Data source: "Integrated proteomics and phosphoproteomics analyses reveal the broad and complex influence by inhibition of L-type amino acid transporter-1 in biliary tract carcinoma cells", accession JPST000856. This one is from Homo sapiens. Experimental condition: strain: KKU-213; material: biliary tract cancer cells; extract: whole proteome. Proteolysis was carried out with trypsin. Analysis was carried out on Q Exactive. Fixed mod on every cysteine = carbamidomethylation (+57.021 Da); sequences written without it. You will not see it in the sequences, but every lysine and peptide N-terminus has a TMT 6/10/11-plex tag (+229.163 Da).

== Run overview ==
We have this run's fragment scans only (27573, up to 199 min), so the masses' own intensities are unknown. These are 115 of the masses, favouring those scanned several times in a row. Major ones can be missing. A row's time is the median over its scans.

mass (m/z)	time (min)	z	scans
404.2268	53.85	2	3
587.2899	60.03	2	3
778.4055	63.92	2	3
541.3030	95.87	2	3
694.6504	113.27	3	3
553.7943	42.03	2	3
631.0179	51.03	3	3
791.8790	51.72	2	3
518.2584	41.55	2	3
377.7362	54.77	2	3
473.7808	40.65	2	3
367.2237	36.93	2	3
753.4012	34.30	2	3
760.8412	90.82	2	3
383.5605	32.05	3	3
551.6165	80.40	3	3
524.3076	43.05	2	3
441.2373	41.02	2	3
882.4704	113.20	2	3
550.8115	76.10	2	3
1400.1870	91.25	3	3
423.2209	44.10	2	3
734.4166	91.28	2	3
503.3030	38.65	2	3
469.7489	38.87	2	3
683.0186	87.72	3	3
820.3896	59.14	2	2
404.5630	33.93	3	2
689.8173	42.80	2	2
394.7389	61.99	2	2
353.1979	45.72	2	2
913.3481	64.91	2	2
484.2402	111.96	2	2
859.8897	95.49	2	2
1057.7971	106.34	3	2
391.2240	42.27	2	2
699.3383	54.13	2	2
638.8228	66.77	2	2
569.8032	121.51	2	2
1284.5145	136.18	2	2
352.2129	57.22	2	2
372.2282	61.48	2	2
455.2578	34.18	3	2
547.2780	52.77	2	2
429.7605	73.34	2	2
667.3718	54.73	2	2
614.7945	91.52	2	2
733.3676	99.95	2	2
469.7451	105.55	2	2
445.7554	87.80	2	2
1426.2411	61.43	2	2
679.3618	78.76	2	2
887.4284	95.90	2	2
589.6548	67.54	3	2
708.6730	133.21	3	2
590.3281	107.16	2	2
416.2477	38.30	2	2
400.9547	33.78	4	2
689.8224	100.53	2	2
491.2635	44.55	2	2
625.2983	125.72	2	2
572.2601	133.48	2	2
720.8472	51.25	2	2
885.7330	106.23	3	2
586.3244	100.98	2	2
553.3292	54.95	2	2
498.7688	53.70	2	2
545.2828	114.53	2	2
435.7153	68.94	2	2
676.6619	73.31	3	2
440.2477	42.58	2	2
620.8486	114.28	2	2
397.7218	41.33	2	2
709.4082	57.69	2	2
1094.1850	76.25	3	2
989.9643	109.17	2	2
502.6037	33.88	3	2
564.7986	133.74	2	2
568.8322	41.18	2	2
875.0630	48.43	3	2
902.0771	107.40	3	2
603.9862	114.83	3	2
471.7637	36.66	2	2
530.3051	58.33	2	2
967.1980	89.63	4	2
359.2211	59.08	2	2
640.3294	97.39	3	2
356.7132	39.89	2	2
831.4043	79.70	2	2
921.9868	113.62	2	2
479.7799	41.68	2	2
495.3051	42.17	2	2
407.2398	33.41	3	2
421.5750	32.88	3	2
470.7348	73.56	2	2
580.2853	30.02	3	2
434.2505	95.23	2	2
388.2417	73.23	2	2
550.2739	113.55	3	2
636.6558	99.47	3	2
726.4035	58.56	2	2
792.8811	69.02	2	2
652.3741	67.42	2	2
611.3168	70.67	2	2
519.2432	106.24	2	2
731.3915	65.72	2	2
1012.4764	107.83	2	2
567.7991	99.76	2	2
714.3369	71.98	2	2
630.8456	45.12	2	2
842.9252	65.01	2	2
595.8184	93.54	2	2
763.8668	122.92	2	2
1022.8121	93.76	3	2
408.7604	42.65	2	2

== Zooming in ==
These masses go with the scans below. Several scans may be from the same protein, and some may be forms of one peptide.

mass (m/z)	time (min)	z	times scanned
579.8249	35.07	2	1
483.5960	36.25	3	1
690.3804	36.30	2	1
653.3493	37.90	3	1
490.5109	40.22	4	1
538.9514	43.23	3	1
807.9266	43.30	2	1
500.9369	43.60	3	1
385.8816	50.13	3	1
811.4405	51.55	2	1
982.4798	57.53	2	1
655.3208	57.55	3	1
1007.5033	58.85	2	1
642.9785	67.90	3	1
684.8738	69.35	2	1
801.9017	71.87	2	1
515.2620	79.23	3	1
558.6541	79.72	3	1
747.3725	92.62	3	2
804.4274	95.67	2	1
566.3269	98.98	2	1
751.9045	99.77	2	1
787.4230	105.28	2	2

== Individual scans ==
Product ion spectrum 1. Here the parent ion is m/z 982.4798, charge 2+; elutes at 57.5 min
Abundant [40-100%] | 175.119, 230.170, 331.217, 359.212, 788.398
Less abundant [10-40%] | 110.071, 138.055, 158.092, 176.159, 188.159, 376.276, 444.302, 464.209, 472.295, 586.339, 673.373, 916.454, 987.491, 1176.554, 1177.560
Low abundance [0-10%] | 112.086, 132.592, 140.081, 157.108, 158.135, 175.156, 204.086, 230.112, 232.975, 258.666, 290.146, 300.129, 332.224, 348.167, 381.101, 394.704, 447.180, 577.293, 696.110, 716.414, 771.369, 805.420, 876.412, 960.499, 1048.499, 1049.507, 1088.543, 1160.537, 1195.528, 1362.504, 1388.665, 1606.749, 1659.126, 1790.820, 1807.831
Putative peptide: EINSDQATQGNISSDR, 99%
From: Sister chromatid cohesion protein PDS5 homolog A (PDS5A, Q29RF7)
Annotated peaks: 175.12 is y1, 290.15 is y2, 464.21 is y4, 577.29 is y5, 876.41 is y8, 1048.50 is y10, 1176.55 is y11, 359.21 is b1, 472.30 is b2, 586.34 is b3, 673.37 is b4, 788.40 is b5, 916.45 is b6, 987.49 is b7, 1088.54 is b8, 157.11 is y1-H2O, 158.09 is y1-NH3, 447.18 is y4-NH3, 771.37 is b5-NH3, 331.22 is a1, 444.30 is a2, 230.11 is internal TQ, 300.13 is internal QGN, 112.09 is imm. R-NH3, 230.17 is cleaved tag, 1049.51 is y10 isotope

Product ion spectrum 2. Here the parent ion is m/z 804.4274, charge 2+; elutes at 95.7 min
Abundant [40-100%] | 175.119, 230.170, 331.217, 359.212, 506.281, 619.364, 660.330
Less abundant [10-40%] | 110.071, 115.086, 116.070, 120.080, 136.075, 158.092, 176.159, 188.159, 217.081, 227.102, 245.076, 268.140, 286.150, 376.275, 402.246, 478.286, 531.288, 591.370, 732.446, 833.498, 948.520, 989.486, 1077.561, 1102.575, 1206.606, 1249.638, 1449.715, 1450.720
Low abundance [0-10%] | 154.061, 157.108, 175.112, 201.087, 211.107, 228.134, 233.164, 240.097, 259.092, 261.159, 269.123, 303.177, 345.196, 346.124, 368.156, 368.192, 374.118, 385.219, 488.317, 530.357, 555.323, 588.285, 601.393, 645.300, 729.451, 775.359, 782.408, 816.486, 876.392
Putative peptide: EFILTDEEVQR, 99%
From: Vitamin D3 receptor (VDR, P11473)
Annotated peaks: 175.12 is y1, 303.18 is y2, 402.25 is y3, 531.29 is y4, 660.33 is y5, 775.36 is y6, 989.49 is y8, 1102.58 is y9, 1249.64 is y10, 359.21 is b1, 506.28 is b2, 619.36 is b3, 732.45 is b4, 833.50 is b5, 948.52 is b6, 1077.56 is b7, 1206.61 is b8, 157.11 is y1-H2O, 158.09 is y1-NH3, 286.15 is y2-NH3, 385.22 is y3-NH3, 331.22 is a1, 478.29 is a2, 591.37 is a3, 217.08 is internal TD, 228.13 is internal VQ, 233.16 is internal FI-CO, 245.08 is internal DE, 259.09 is internal EE, 261.16 is internal FI, 346.12 is internal TDE, 374.12 is internal DEE, 120.08 is imm. F, 230.17 is cleaved tag

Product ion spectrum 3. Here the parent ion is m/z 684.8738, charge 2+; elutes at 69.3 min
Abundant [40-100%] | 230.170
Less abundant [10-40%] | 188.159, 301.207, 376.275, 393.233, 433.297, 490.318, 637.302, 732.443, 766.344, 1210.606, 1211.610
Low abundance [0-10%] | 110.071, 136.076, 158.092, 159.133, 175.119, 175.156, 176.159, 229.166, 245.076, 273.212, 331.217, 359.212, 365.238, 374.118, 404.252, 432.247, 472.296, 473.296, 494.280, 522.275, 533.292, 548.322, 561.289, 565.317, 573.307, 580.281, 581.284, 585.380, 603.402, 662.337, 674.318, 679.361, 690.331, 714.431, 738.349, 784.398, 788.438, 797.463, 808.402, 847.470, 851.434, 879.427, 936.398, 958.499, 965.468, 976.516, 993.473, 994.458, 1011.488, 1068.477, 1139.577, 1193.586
Putative peptide: YEDEINK, 99%
From: Keratin, type II cytoskeletal 8 (KRT8, P05787) (or a close relative)
Annotated peaks: 376.28 is y1, 490.32 is y2, 603.40 is y3, 732.44 is y4, 847.47 is y5, 976.52 is y6, 393.23 is b1, 522.28 is b2, 637.30 is b3, 766.34 is b4, 879.43 is b5, 993.47 is b6, 473.30 is y2-NH3, 714.43 is y4-H2O, 958.50 is y6-H2O, 365.24 is a1, 494.28 is a2, 738.35 is a4, 851.43 is a5, 374.12 is internal EDE, 136.08 is imm. Y, 230.17 is cleaved tag

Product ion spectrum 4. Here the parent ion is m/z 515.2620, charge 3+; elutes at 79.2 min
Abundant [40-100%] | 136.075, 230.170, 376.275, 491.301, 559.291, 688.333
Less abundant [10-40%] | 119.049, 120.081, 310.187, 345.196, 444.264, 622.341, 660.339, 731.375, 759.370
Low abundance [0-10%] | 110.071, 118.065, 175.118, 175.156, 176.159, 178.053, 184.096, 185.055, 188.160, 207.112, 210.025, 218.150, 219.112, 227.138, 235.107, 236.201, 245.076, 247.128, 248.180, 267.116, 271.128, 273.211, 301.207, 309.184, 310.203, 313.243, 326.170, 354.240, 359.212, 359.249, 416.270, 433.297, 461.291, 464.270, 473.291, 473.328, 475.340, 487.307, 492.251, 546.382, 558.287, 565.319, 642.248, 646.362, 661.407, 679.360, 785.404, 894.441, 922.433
Putative peptide: DVDEAYMN(deam)K, 99%
From: Keratin, type II cytoskeletal 8 (KRT8, P05787) (or a close relative)
Annotated peaks: 376.28 is y1, 491.30 is y2, 622.34 is y3, 785.40 is y4, 345.20 is b1, 444.26 is b2, 559.29 is b3, 688.33 is b4, 759.37 is b5, 922.43 is b6, 359.25 is y1-NH3, 473.29 is y2-H2O, 416.27 is a2, 660.34 is a4, 731.38 is a5, 894.44 is a6, 207.11 is internal AY-CO, 235.11 is internal AY, 245.08 is internal DE, 136.08 is imm. Y, 230.17 is cleaved tag

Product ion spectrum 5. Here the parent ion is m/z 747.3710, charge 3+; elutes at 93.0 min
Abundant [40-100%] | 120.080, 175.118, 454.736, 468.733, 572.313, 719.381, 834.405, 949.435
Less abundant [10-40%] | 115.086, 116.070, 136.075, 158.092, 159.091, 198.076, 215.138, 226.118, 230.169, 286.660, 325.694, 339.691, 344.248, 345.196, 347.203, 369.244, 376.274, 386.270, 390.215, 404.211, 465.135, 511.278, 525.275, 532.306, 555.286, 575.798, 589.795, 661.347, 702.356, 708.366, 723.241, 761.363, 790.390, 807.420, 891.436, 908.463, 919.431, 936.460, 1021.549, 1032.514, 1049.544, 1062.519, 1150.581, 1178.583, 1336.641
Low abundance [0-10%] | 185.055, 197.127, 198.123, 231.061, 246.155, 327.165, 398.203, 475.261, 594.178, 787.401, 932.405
Putative peptide: RYEEELEIN(deam)DFPQTAR, 99%
From: Probable ATP-dependent RNA helicase DDX46 (DDX46, Q7L014)
Annotated peaks: 175.12 is y1, 246.16 is y2, 347.20 is y3, 475.26 is y4, 572.31 is y5, 286.66 is y5^2, 719.38 is y6, 834.41 is y7, 949.44 is y8, 1062.52 is y9, 386.27 is b1, 339.69 is b3^2, 807.42 is b4, 404.21 is b4^2, 936.46 is b5, 468.73 is b5^2, 1049.54 is b6, 525.28 is b6^2, 1178.58 is b7, 589.80 is b7^2, 761.36 is b10^2, 158.09 is y1-NH3, 555.29 is y5-NH3, 702.36 is y6-NH3, 932.41 is y8-NH3, 532.31 is b2-NH3, 661.35 is b3-NH3, 790.39 is b4-NH3, 919.43 is b5-NH3, 1032.51 is b6-NH3, 908.46 is a5, 1021.55 is a6, 198.12 is internal PQ-CO, 226.12 is internal PQ, 231.06 is internal N(deam)D, 327.17 is internal PQT, 398.20 is internal PQTA, 120.08 is imm. F, 136.08 is imm. Y, 230.17 is cleaved tag

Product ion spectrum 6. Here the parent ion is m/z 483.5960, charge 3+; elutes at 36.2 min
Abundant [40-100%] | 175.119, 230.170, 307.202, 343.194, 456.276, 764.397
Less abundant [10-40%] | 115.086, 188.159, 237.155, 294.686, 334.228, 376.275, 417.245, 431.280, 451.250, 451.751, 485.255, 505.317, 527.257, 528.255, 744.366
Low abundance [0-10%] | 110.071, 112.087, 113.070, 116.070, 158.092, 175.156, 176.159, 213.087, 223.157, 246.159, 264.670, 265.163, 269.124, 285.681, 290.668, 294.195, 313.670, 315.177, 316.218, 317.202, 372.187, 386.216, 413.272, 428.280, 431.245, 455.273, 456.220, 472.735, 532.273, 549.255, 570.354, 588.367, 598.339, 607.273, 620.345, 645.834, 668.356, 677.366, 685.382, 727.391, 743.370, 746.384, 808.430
Putative peptide: SRPN(deam)SGDEK, 99%
From: Cytokine-like nuclear factor N-PAC (GLYR1, Q49A26)
Annotated peaks: 376.28 is y1, 505.32 is y2, 620.35 is y3, 677.37 is y4, 764.40 is y5, 317.20 is b1, 237.16 is b2^2, 570.35 is b3, 285.68 is b3^2, 685.38 is b4, 343.19 is b4^2, 472.74 is b7^2, 746.38 is y5-H2O, 456.28 is b2-NH3, 668.36 is b4-NH3, 528.26 is b8-H2O^2, 456.22 is internal RPN(deam)S, 112.09 is imm. R-NH3, 230.17 is cleaved tag

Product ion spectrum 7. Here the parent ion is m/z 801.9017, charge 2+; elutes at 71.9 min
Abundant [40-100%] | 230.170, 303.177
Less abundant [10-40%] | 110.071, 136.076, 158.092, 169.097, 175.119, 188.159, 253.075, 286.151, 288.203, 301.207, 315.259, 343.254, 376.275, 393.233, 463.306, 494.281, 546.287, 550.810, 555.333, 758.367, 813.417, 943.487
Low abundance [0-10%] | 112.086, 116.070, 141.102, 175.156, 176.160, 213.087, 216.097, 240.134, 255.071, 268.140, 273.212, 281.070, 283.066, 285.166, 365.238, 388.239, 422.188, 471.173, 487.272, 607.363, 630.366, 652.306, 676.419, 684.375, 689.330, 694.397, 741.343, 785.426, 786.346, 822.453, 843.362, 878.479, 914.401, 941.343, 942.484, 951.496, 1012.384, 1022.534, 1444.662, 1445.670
Putative peptide: YTISQEAYDQR, 99%
From: Tubulin-folding cofactor B (TBCB, Q99426)
Annotated peaks: 175.12 is y1, 303.18 is y2, 652.31 is y5, 393.23 is b1, 494.28 is b2, 607.36 is b3, 694.40 is b4, 822.45 is b5, 951.50 is b6, 1022.53 is b7, 158.09 is y1-NH3, 285.17 is y2-H2O, 286.15 is y2-NH3, 365.24 is a1, 112.09 is imm. R-NH3, 136.08 is imm. Y, 230.17 is cleaved tag

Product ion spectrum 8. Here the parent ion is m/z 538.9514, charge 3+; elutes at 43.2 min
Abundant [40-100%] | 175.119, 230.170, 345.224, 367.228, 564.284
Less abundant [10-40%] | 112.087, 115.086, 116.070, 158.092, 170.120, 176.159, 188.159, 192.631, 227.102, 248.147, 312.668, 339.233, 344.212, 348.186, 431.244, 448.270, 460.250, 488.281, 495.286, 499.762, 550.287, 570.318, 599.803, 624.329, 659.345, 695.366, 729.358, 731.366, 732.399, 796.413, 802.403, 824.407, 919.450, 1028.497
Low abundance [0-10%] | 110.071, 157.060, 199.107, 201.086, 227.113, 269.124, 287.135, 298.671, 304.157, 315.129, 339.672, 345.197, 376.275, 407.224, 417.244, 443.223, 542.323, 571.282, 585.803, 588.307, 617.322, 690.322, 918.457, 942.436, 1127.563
Putative peptide: NSRPEANEALER, 99%
From: Chloride intracellular channel protein 4 (CLIC4, Q9Y696)
Annotated peaks: 175.12 is y1, 304.16 is y2, 417.24 is y3, 488.28 is y4, 617.32 is y5, 731.37 is y6, 802.40 is y7, 1028.50 is y9, 344.21 is b1, 431.24 is b2, 407.22 is b5^2, 499.76 is b7^2, 1127.56 is b8, 564.28 is b8^2, 599.80 is b9^2, 158.09 is y1-NH3, 287.14 is y2-NH3, 570.32 is b3-NH3, 796.41 is b5-NH3, 315.13 is internal EAN, 112.09 is imm. R-NH3, 230.17 is cleaved tag

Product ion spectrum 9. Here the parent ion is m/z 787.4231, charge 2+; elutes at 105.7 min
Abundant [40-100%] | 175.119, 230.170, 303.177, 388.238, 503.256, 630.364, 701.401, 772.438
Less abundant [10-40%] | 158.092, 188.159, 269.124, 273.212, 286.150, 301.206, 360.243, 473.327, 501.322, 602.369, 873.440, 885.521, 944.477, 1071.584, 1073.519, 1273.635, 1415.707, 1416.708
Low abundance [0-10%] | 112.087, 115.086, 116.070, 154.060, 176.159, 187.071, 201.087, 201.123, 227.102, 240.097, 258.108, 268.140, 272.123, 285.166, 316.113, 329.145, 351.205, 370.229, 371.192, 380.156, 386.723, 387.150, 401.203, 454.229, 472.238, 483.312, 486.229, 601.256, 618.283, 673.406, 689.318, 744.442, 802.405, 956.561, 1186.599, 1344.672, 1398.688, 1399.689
Putative peptide: ASLEAAIADAEQR, 99%
From: Keratin, type II cytoskeletal 8 (KRT8, P05787) (or a close relative)
Annotated peaks: 175.12 is y1, 303.18 is y2, 503.26 is y4, 618.28 is y5, 689.32 is y6, 802.41 is y7, 873.44 is y8, 944.48 is y9, 1073.52 is y10, 1186.60 is y11, 1273.64 is y12, 301.21 is b1, 388.24 is b2, 501.32 is b3, 630.36 is b4, 701.40 is b5, 772.44 is b6, 885.52 is b7, 956.56 is b8, 1071.58 is b9, 158.09 is y1-NH3, 285.17 is y2-H2O, 286.15 is y2-NH3, 486.23 is y4-NH3, 601.26 is y5-NH3, 370.23 is b2-H2O, 483.31 is b3-H2O, 273.21 is a1, 360.24 is a2, 473.33 is a3, 602.37 is a4, 673.41 is a5, 744.44 is a6, 187.07 is internal AD, 201.09 is internal EA, 201.12 is internal SL, 240.10 is internal EQ-H2O, 258.11 is internal EQ, 272.12 is internal EAA, 316.11 is internal DAE, 329.15 is internal AEQ, 371.19 is internal AIAD, 387.15 is internal ADAE, 401.20 is internal SLEA, 112.09 is imm. R-NH3, 230.17 is cleaved tag

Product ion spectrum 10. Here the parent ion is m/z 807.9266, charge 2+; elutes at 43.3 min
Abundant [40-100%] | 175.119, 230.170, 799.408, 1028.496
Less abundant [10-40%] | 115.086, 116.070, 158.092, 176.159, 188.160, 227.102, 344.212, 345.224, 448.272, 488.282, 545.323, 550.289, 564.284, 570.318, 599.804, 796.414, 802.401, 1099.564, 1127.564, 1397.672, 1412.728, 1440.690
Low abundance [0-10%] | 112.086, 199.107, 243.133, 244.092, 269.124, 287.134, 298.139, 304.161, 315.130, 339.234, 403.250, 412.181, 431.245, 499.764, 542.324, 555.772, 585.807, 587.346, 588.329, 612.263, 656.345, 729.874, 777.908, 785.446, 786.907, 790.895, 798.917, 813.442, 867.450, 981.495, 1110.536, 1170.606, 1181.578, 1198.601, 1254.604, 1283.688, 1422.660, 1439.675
The same neutral mass as scan 8, in a different charge state and at about the same time. The peaks in common include that scan's b8, b8^2, b9^2, y1, y2, y4, y7 and y9.
Putative peptide: NSRPEANEALER, 99%
From: Chloride intracellular channel protein 4 (CLIC4, Q9Y696)
Annotated peaks: 175.12 is y1, 304.16 is y2, 488.28 is y4, 802.40 is y7, 1028.50 is y9, 344.21 is b1, 431.25 is b2, 587.35 is b3, 813.44 is b5, 499.76 is b7^2, 1127.56 is b8, 564.28 is b8^2, 1198.60 is b9, 599.80 is b9^2, 656.35 is b10^2, 158.09 is y1-NH3, 287.13 is y2-NH3, 1254.60 is y11-NH3, 570.32 is b3-NH3, 796.41 is b5-NH3, 867.45 is b6-NH3, 981.50 is b7-NH3, 1110.54 is b8-NH3, 555.77 is b8-NH3^2, 1181.58 is b9-NH3, 403.25 is a2, 785.45 is a5, 1099.56 is a8, 1170.61 is a9, 798.92 is parent-H2O^2, 799.41 is parent-NH3^2, 199.11 is internal PE-CO, 227.10 is internal PE, 243.13 is internal LE, 244.09 is internal NE, 298.14 is internal PEA, 315.13 is internal EAN, 412.18 is internal PEAN, 612.26 is internal PEANEA, 112.09 is imm. R-NH3, 230.17 is cleaved tag

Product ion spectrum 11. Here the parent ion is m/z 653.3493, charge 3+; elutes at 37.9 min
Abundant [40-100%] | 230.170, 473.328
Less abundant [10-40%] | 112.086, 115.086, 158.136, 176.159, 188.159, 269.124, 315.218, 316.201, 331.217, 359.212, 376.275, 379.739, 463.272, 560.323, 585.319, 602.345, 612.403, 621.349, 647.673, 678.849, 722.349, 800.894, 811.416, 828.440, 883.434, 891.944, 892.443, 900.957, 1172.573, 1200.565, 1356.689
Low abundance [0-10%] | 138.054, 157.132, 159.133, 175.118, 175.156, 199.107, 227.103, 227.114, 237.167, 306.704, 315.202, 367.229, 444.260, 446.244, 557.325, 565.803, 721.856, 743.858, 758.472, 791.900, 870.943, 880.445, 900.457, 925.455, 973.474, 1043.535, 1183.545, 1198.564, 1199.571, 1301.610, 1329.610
Putative peptide: ESRPENEEERPK, 99%
From: Protein XRP2 (RP2, O75695)
Annotated peaks: 376.28 is y1, 473.33 is y2, 237.17 is y2^2, 315.22 is y3^2, 758.47 is y4, 379.74 is y4^2, 444.26 is y5^2, 565.80 is y7^2, 1356.69 is y9, 678.85 is y9^2, 359.21 is b1, 446.24 is b2, 602.35 is b3, 828.44 is b5, 1200.57 is b8, 1329.61 is b9, 612.40 is y3-NH3, 306.70 is y3-NH3^2, 585.32 is b3-NH3, 811.42 is b5-NH3, 925.46 is b6-NH3, 1183.55 is b8-NH3, 331.22 is a1, 1172.57 is a8, 1301.61 is a9, 647.67 is parent-NH3^3, 199.11 is internal PE-CO, 227.10 is internal PE, 112.09 is imm. R-NH3, 230.17 is cleaved tag

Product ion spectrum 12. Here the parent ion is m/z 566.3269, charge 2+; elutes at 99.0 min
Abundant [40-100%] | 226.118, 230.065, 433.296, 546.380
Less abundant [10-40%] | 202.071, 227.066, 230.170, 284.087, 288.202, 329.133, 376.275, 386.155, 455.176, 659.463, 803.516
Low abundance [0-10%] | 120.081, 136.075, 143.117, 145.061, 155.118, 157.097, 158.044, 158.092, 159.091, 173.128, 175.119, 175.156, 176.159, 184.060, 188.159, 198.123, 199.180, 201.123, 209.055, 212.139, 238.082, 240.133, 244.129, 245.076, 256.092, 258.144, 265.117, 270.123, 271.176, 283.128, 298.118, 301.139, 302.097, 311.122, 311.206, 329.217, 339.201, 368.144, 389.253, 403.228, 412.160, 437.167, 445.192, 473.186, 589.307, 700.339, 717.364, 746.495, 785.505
Putative peptide: none found

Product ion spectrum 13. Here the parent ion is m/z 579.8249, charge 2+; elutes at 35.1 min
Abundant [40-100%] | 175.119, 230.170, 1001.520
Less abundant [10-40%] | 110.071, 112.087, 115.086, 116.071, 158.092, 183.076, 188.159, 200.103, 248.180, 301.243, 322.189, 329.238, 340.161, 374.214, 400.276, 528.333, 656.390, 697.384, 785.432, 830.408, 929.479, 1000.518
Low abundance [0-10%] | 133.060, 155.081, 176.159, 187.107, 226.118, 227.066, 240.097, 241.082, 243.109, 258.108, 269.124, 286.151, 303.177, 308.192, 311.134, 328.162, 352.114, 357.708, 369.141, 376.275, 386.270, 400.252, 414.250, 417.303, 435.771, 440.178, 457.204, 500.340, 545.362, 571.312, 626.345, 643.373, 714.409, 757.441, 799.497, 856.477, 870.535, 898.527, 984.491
Putative peptide: VAQQEAQR, 99%
From: Prohibitin-2 (PHB2, Q99623)
Annotated peaks: 175.12 is y1, 303.18 is y2, 374.21 is y3, 830.41 is y7, 329.24 is b1, 400.28 is b2, 528.33 is b3, 656.39 is b4, 785.43 is b5, 856.48 is b6, 158.09 is y1-NH3, 286.15 is y2-NH3, 301.24 is a1, 500.34 is a3, 757.44 is a5, 571.31 is parent-NH3^2, 328.16 is internal AQQ, 457.20 is internal AQQE, 112.09 is imm. R-NH3, 230.17 is cleaved tag

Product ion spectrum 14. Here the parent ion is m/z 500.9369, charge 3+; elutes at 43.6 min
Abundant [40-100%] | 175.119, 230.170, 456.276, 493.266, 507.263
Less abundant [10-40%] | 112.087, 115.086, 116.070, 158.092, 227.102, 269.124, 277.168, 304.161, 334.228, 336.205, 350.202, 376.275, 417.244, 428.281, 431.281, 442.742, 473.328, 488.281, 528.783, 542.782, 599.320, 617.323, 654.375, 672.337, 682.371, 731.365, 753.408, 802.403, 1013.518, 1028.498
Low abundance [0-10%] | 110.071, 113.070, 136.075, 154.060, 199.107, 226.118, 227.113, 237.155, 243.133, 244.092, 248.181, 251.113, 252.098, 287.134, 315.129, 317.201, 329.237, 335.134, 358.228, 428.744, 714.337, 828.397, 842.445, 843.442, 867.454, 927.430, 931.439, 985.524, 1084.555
Against scan 8, this peptide measures about 114.04 Da lighter. The peaks in common include that scan's y1, y2, y3, y4, y5, y6, y7 and y9. Moved by the same mass, divided by the ion's charge: that scan's b2 to 317.20 (b1 here), b5^2 to 350.20 (b4^2 here), b7^2 to 442.74 (b6^2 here), b8 to 1013.52 (b7 here), b8^2 to 507.26 (b7^2 here).
Putative peptide: SRPEANEALER, 99%
From: Chloride intracellular channel protein 4 (CLIC4, Q9Y696)
Annotated peaks: 175.12 is y1, 304.16 is y2, 417.24 is y3, 488.28 is y4, 617.32 is y5, 731.37 is y6, 802.40 is y7, 931.44 is y8, 1028.50 is y9, 317.20 is b1, 237.16 is b2^2, 350.20 is b4^2, 442.74 is b6^2, 1013.52 is b7, 507.26 is b7^2, 1084.56 is b8, 542.78 is b8^2, 599.32 is b9^2, 158.09 is y1-NH3, 287.13 is y2-NH3, 714.34 is y6-NH3, 456.28 is b2-NH3, 277.17 is b3-NH3^2, 682.37 is b4-NH3, 753.41 is b5-NH3, 867.45 is b6-NH3, 985.52 is a7, 199.11 is internal PE-CO, 227.10 is internal PE, 243.13 is internal LE, 244.09 is internal NE, 315.13 is internal EAN, 112.09 is imm. R-NH3, 230.17 is cleaved tag

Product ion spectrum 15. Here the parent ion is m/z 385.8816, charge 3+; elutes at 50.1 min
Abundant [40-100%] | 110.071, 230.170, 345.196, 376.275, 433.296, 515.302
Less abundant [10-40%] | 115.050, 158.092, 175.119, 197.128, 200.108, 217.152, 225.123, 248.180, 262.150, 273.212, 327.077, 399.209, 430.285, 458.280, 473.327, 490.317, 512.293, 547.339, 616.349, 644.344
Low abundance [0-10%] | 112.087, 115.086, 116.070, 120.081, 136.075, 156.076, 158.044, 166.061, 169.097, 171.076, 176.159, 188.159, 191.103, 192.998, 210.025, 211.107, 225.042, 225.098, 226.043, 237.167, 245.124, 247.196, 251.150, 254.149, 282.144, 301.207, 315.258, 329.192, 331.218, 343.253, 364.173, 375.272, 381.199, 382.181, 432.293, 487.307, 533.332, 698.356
Putative peptide: DLGEIHSR, 99%
From: Biogenesis of lysosome-related organelles complex 1 subunit 5 (BLOC1S5, Q8TDH9)
Annotated peaks: 175.12 is y1, 262.15 is y2, 399.21 is y3, 200.11 is y3^2, 512.29 is y4, 698.36 is y6, 345.20 is b1, 458.28 is b2, 515.30 is b3, 644.34 is b4, 158.09 is y1-NH3, 245.12 is y2-NH3, 381.20 is y3-H2O, 382.18 is y3-NH3, 191.10 is y3-H2O^2, 430.29 is a2, 487.31 is a3, 616.35 is a4, 225.10 is internal HS, 251.15 is internal IH, 110.07 is imm. H, 112.09 is imm. R-NH3, 230.17 is cleaved tag

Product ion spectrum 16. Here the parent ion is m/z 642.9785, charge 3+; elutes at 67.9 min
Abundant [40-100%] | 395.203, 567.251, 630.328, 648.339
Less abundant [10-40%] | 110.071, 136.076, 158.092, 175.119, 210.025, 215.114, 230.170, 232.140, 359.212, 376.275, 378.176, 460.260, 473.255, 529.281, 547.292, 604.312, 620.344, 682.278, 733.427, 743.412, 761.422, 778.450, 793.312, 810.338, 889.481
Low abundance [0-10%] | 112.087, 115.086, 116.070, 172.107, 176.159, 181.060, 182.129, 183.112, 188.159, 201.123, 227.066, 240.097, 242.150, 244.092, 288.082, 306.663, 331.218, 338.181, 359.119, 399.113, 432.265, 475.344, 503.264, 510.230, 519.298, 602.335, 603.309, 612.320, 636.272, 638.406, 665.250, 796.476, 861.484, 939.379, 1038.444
Putative peptide: ETSTLQVEQN(deam)GDYGR, 99%
From: La-related protein 4 (LARP4, Q71RC2)
Annotated peaks: 175.12 is y1, 232.14 is y2, 395.20 is y3, 510.23 is y4, 567.25 is y5, 682.28 is y6, 810.34 is y7, 939.38 is y8, 1038.44 is y9, 359.21 is b1, 460.26 is b2, 547.29 is b3, 648.34 is b4, 761.42 is b5, 889.48 is b6, 158.09 is y1-NH3, 215.11 is y2-NH3, 378.18 is y3-NH3, 665.25 is y6-NH3, 793.31 is y7-NH3, 529.28 is b3-H2O, 630.33 is b4-H2O, 743.41 is b5-H2O, 331.22 is a1, 432.27 is a2, 519.30 is a3, 620.34 is a4, 733.43 is a5, 861.48 is a6, 242.15 is internal LQ, 244.09 is internal QN(deam), 288.08 is internal N(deam)GD, 112.09 is imm. R-NH3, 136.08 is imm. Y, 230.17 is cleaved tag

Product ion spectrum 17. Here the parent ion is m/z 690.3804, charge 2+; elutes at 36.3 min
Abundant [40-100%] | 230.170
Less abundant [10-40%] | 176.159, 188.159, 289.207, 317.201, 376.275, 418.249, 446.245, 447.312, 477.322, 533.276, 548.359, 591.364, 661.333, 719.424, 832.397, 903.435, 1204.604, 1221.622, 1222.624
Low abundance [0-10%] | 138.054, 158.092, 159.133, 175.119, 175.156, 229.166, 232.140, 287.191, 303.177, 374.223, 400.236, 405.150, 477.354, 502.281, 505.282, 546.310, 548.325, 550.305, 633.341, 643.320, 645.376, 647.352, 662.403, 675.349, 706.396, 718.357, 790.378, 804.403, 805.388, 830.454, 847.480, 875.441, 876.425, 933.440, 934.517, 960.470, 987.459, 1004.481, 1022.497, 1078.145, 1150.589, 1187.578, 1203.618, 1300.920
Putative peptide: SESQGNATK, 99%
From: Sister chromatid cohesion protein PDS5 homolog A (PDS5A, Q29RF7)
Annotated peaks: 376.28 is y1, 477.32 is y2, 548.36 is y3, 662.40 is y4, 719.42 is y5, 847.48 is y6, 934.52 is y7, 317.20 is b1, 446.25 is b2, 533.28 is b3, 661.33 is b4, 718.36 is b5, 832.40 is b6, 903.44 is b7, 1004.48 is b8, 645.38 is y4-NH3, 830.45 is y6-NH3, 643.32 is b4-H2O, 987.46 is b8-NH3, 289.21 is a1, 418.25 is a2, 505.28 is a3, 633.34 is a4, 804.40 is a6, 875.44 is a7, 230.17 is cleaved tag

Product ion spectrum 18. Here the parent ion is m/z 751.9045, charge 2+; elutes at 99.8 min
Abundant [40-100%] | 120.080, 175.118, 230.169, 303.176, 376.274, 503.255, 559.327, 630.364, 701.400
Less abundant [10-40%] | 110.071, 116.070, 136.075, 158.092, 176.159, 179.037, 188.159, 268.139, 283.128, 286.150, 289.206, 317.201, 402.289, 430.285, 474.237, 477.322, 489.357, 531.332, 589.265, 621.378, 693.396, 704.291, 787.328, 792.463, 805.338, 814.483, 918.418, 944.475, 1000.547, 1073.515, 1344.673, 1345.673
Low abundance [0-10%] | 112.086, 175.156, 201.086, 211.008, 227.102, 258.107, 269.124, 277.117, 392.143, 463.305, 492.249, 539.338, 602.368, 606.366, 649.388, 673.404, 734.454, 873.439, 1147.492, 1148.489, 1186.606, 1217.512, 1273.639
Against scan 9, this peptide measures about 71.04 Da lighter. Recurring here: scan 9's y1, y2, y4, y8, y9, y10 and y11. Moved by the same mass: that scan's b2 to 317.20 (b1 here), b3 to 430.29 (b2 here), b4 to 559.33 (b3 here), b5 to 630.36 (b4 here), b6 to 701.40 (b5 here).
Putative peptide: SLEAAIADAEQR, 99%
From: Keratin, type II cytoskeletal 8 (KRT8, P05787) (or a close relative)
Annotated peaks: 175.12 is y1, 303.18 is y2, 503.26 is y4, 873.44 is y8, 944.48 is y9, 1073.52 is y10, 1186.61 is y11, 317.20 is b1, 430.29 is b2, 559.33 is b3, 630.36 is b4, 701.40 is b5, 814.48 is b6, 1000.55 is b8, 158.09 is y1-NH3, 286.15 is y2-NH3, 289.21 is a1, 402.29 is a2, 531.33 is a3, 602.37 is a4, 673.40 is a5, 201.09 is internal EA, 258.11 is internal EQ, 112.09 is imm. R-NH3, 230.17 is cleaved tag

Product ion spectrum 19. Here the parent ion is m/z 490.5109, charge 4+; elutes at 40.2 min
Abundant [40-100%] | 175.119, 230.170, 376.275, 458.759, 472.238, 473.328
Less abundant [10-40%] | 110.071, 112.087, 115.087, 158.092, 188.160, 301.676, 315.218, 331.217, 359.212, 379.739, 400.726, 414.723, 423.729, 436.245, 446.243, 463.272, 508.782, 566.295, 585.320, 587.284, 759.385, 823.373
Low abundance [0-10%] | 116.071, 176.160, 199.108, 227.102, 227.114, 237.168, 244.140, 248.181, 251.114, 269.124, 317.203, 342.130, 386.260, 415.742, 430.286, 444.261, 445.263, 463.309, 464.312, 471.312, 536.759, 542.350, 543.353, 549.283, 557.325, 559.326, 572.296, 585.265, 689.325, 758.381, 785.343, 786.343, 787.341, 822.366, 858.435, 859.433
Against scan 11, the neutral mass is about 0.99 Da heavier. Shared peaks include that scan's b1, b2, y1, y2, y2^2, y3^2, y4^2 and y5^2. Moved by the same mass, divided by the ion's charge: that scan's y7^2 to 566.30.
Putative peptide: ESRPEN(deam)EEERPK, 99%
From: Protein XRP2 (RP2, O75695)
Annotated peaks: 376.28 is y1, 473.33 is y2, 237.17 is y2^2, 315.22 is y3^2, 379.74 is y4^2, 444.26 is y5^2, 508.78 is y6^2, 566.30 is y7^2, 359.21 is b1, 446.24 is b2, 301.68 is b3^2, 414.72 is b5^2, 472.24 is b6^2, 536.76 is b7^2, 585.32 is b3-NH3, 331.22 is a1, 342.13 is internal PEN(deam), 112.09 is imm. R-NH3, 230.17 is cleaved tag

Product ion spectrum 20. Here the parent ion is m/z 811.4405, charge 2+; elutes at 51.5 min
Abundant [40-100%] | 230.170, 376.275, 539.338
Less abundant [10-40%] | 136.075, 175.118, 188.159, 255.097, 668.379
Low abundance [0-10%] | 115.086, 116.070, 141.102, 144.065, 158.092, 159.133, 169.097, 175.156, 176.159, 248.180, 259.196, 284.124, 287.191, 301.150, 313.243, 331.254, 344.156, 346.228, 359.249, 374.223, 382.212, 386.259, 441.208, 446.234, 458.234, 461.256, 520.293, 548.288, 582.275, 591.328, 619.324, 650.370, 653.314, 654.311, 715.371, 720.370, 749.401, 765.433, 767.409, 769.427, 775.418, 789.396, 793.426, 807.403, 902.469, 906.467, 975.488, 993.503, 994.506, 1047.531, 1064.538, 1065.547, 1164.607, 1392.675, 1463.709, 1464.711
Putative peptide: no confident match
Seems to contain ions of: GSSSATSVSAVPADR, charge 2, m/z 810.92; its peaks: 175.12 is y1, 374.22 is b2, 458.23 is y4, 461.26 is b3, 548.29 is b4, 619.32 is b5, 715.37 is y7, 720.37 is b6, 807.40 is b7, 906.47 is b8, 993.50 is b9, 1064.54 is b10

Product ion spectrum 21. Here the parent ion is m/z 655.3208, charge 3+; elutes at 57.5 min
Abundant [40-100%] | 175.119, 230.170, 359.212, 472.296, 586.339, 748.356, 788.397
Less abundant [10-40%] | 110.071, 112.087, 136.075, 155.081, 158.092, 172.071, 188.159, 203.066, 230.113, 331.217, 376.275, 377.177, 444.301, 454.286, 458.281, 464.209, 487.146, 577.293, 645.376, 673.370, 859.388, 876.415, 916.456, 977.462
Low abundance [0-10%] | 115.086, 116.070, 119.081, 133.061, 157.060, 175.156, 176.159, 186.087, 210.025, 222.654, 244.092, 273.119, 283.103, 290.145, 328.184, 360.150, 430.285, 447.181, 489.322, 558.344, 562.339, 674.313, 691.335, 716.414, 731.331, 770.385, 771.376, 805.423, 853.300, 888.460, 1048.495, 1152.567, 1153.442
The same neutral mass as scan 1, at another charge and at about the same time. Shared peaks include that scan's b5, b6, y1, y2, y4, y5, y8 and y10.
Putative peptide: EINSDQATQGNISSDR, 99%
From: Sister chromatid cohesion protein PDS5 homolog A (PDS5A, Q29RF7)
Annotated peaks: 175.12 is y1, 290.15 is y2, 377.18 is y3, 464.21 is y4, 577.29 is y5, 691.34 is y6, 748.36 is y7, 876.42 is y8, 977.46 is y9, 1048.50 is y10, 359.21 is b1, 472.30 is b2, 586.34 is b3, 673.37 is b4, 788.40 is b5, 916.46 is b6, 158.09 is y1-NH3, 273.12 is y2-NH3, 360.15 is y3-NH3, 447.18 is y4-NH3, 674.31 is y6-NH3, 731.33 is y7-NH3, 859.39 is y8-NH3, 454.29 is b2-H2O, 770.39 is b5-H2O, 771.38 is b5-NH3, 331.22 is a1, 444.30 is a2, 558.34 is a3, 645.38 is a4, 888.46 is a6, 172.07 is internal GN, 186.09 is internal QG, 203.07 is internal SD, 230.11 is internal TQ, 244.09 is internal DQ, 112.09 is imm. R-NH3, 230.17 is cleaved tag

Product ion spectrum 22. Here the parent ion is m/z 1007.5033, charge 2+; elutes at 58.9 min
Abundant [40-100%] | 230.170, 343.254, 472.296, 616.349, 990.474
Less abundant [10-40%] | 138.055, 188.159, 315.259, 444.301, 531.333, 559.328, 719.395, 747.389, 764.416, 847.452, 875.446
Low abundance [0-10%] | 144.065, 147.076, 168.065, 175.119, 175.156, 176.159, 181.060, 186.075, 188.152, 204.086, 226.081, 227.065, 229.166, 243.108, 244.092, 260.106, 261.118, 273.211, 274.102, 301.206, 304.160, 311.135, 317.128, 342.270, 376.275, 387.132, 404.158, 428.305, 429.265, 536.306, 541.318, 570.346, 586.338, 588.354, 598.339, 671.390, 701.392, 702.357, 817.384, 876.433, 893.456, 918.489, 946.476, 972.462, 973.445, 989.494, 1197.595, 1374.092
Putative peptide: LESGMQNMS(ph)IHTK, 50%; LESGMQNMSIHT(ph)K, 45%
The fragments leave the site open.
From: Keratin, type II cytoskeletal 8 (KRT8, P05787) (or a close relative)
Annotated peaks for the leading candidate: 376.28 is y1, 343.25 is b1, 472.30 is b2, 559.33 is b3, 616.35 is b4, 747.39 is b5, 875.45 is b6, 989.49 is b7, 541.32 is b3-H2O, 598.34 is b4-H2O, 972.46 is b7-NH3, 315.26 is a1, 444.30 is a2, 531.33 is a3, 588.35 is a4, 719.40 is a5, 847.45 is a6, 243.11 is internal QN, 260.11 is internal MQ, 274.10 is internal ESG, 317.13 is internal GMQ, 404.16 is internal SGMQ, 230.17 is cleaved tag

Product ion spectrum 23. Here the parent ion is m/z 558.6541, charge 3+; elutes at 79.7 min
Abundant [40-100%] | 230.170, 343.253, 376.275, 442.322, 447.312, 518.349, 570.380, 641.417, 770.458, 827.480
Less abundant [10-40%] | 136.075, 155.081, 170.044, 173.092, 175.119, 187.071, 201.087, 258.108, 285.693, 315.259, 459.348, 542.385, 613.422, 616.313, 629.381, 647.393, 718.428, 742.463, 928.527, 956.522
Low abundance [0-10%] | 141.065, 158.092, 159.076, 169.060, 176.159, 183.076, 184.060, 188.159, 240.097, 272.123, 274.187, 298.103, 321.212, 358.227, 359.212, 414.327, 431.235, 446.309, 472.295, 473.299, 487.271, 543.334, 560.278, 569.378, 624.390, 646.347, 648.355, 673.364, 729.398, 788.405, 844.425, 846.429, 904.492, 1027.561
Putative peptide: IVQAEGEAEAAK, 99%
From: Prohibitin-2 (PHB2, Q99623)
Annotated peaks: 376.28 is y1, 447.31 is y2, 518.35 is y3, 647.39 is y4, 718.43 is y5, 904.49 is y7, 343.25 is b1, 442.32 is b2, 570.38 is b3, 641.42 is b4, 770.46 is b5, 827.48 is b6, 956.52 is b7, 1027.56 is b8, 629.38 is y4-H2O, 624.39 is b4-NH3, 315.26 is a1, 414.33 is a2, 542.39 is a3, 613.42 is a4, 742.46 is a5, 928.53 is a7, 159.08 is internal EG-CO, 169.06 is internal EG-H2O, 173.09 is internal AE-CO, 183.08 is internal AE-H2O, 187.07 is internal EG, 201.09 is internal AE, 240.10 is internal AEG-H2O, 258.11 is internal AEG, 272.12 is internal AEA, 230.17 is cleaved tag

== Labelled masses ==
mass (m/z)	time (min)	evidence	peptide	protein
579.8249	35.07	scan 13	VAQQEAQR	PHB2
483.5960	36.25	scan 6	SRPN(deam)SGDEK	GLYR1
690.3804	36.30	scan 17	SESQGNATK	PDS5A
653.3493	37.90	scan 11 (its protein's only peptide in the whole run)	ESRPENEEERPK	RP2 (rests on one peptide)
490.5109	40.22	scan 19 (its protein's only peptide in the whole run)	ESRPEN(deam)EEERPK	RP2 (rests on one peptide)
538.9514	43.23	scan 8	NSRPEANEALER	CLIC4
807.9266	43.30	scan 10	NSRPEANEALER	CLIC4
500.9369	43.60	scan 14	SRPEANEALER	CLIC4
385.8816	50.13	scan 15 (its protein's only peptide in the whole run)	DLGEIHSR	BLOC1S5 (rests on one peptide)
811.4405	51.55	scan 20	unassigned	-
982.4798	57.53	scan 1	EINSDQATQGNISSDR	PDS5A
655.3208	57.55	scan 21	EINSDQATQGNISSDR	PDS5A
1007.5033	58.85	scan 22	LESGMQNMS(ph)IHTK (site uncertain)	KRT8 (or a close relative)
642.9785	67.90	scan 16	ETSTLQVEQN(deam)GDYGR	LARP4
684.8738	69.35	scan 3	YEDEINK	KRT8 (or a close relative)
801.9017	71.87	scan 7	YTISQEAYDQR	TBCB
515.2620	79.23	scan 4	DVDEAYMN(deam)K	KRT8 (or a close relative)
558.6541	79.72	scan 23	IVQAEGEAEAAK	PHB2
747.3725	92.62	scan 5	RYEEELEIN(deam)DFPQTAR	DDX46
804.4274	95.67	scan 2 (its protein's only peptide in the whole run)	EFILTDEEVQR	VDR (rests on one peptide)
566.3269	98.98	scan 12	unassigned	-
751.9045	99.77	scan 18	SLEAAIADAEQR	KRT8 (or a close relative)
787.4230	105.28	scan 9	ASLEAAIADAEQR	KRT8 (or a close relative)

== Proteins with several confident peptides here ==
- Scans 1, 17 and 21: 2 peptides of Sister chromatid cohesion protein PDS5 homolog A (PDS5A, Q29RF7). These scans cover residues 1220-1235 and 1276-1284 of its 1337 residues.
- Scans 3, 4, 9, 18 and 22: 5 peptides of Keratin, type II cytoskeletal 8 (KRT8, P05787). These scans cover residues 179-185, 199-207, 329-341 and 402-414 of its 483 residues. 1 of the peptides could also come from a close relative.
- Scans 8, 10 and 14: 2 peptides of Chloride intracellular channel protein 4 (CLIC4, Q9Y696). These scans cover residues 131-142 of its 253 residues.
- Scans 13 and 23: 2 peptides of Prohibitin-2 (PHB2, Q99623). These scans cover residues 202-209 and 225-236 of its 299 residues.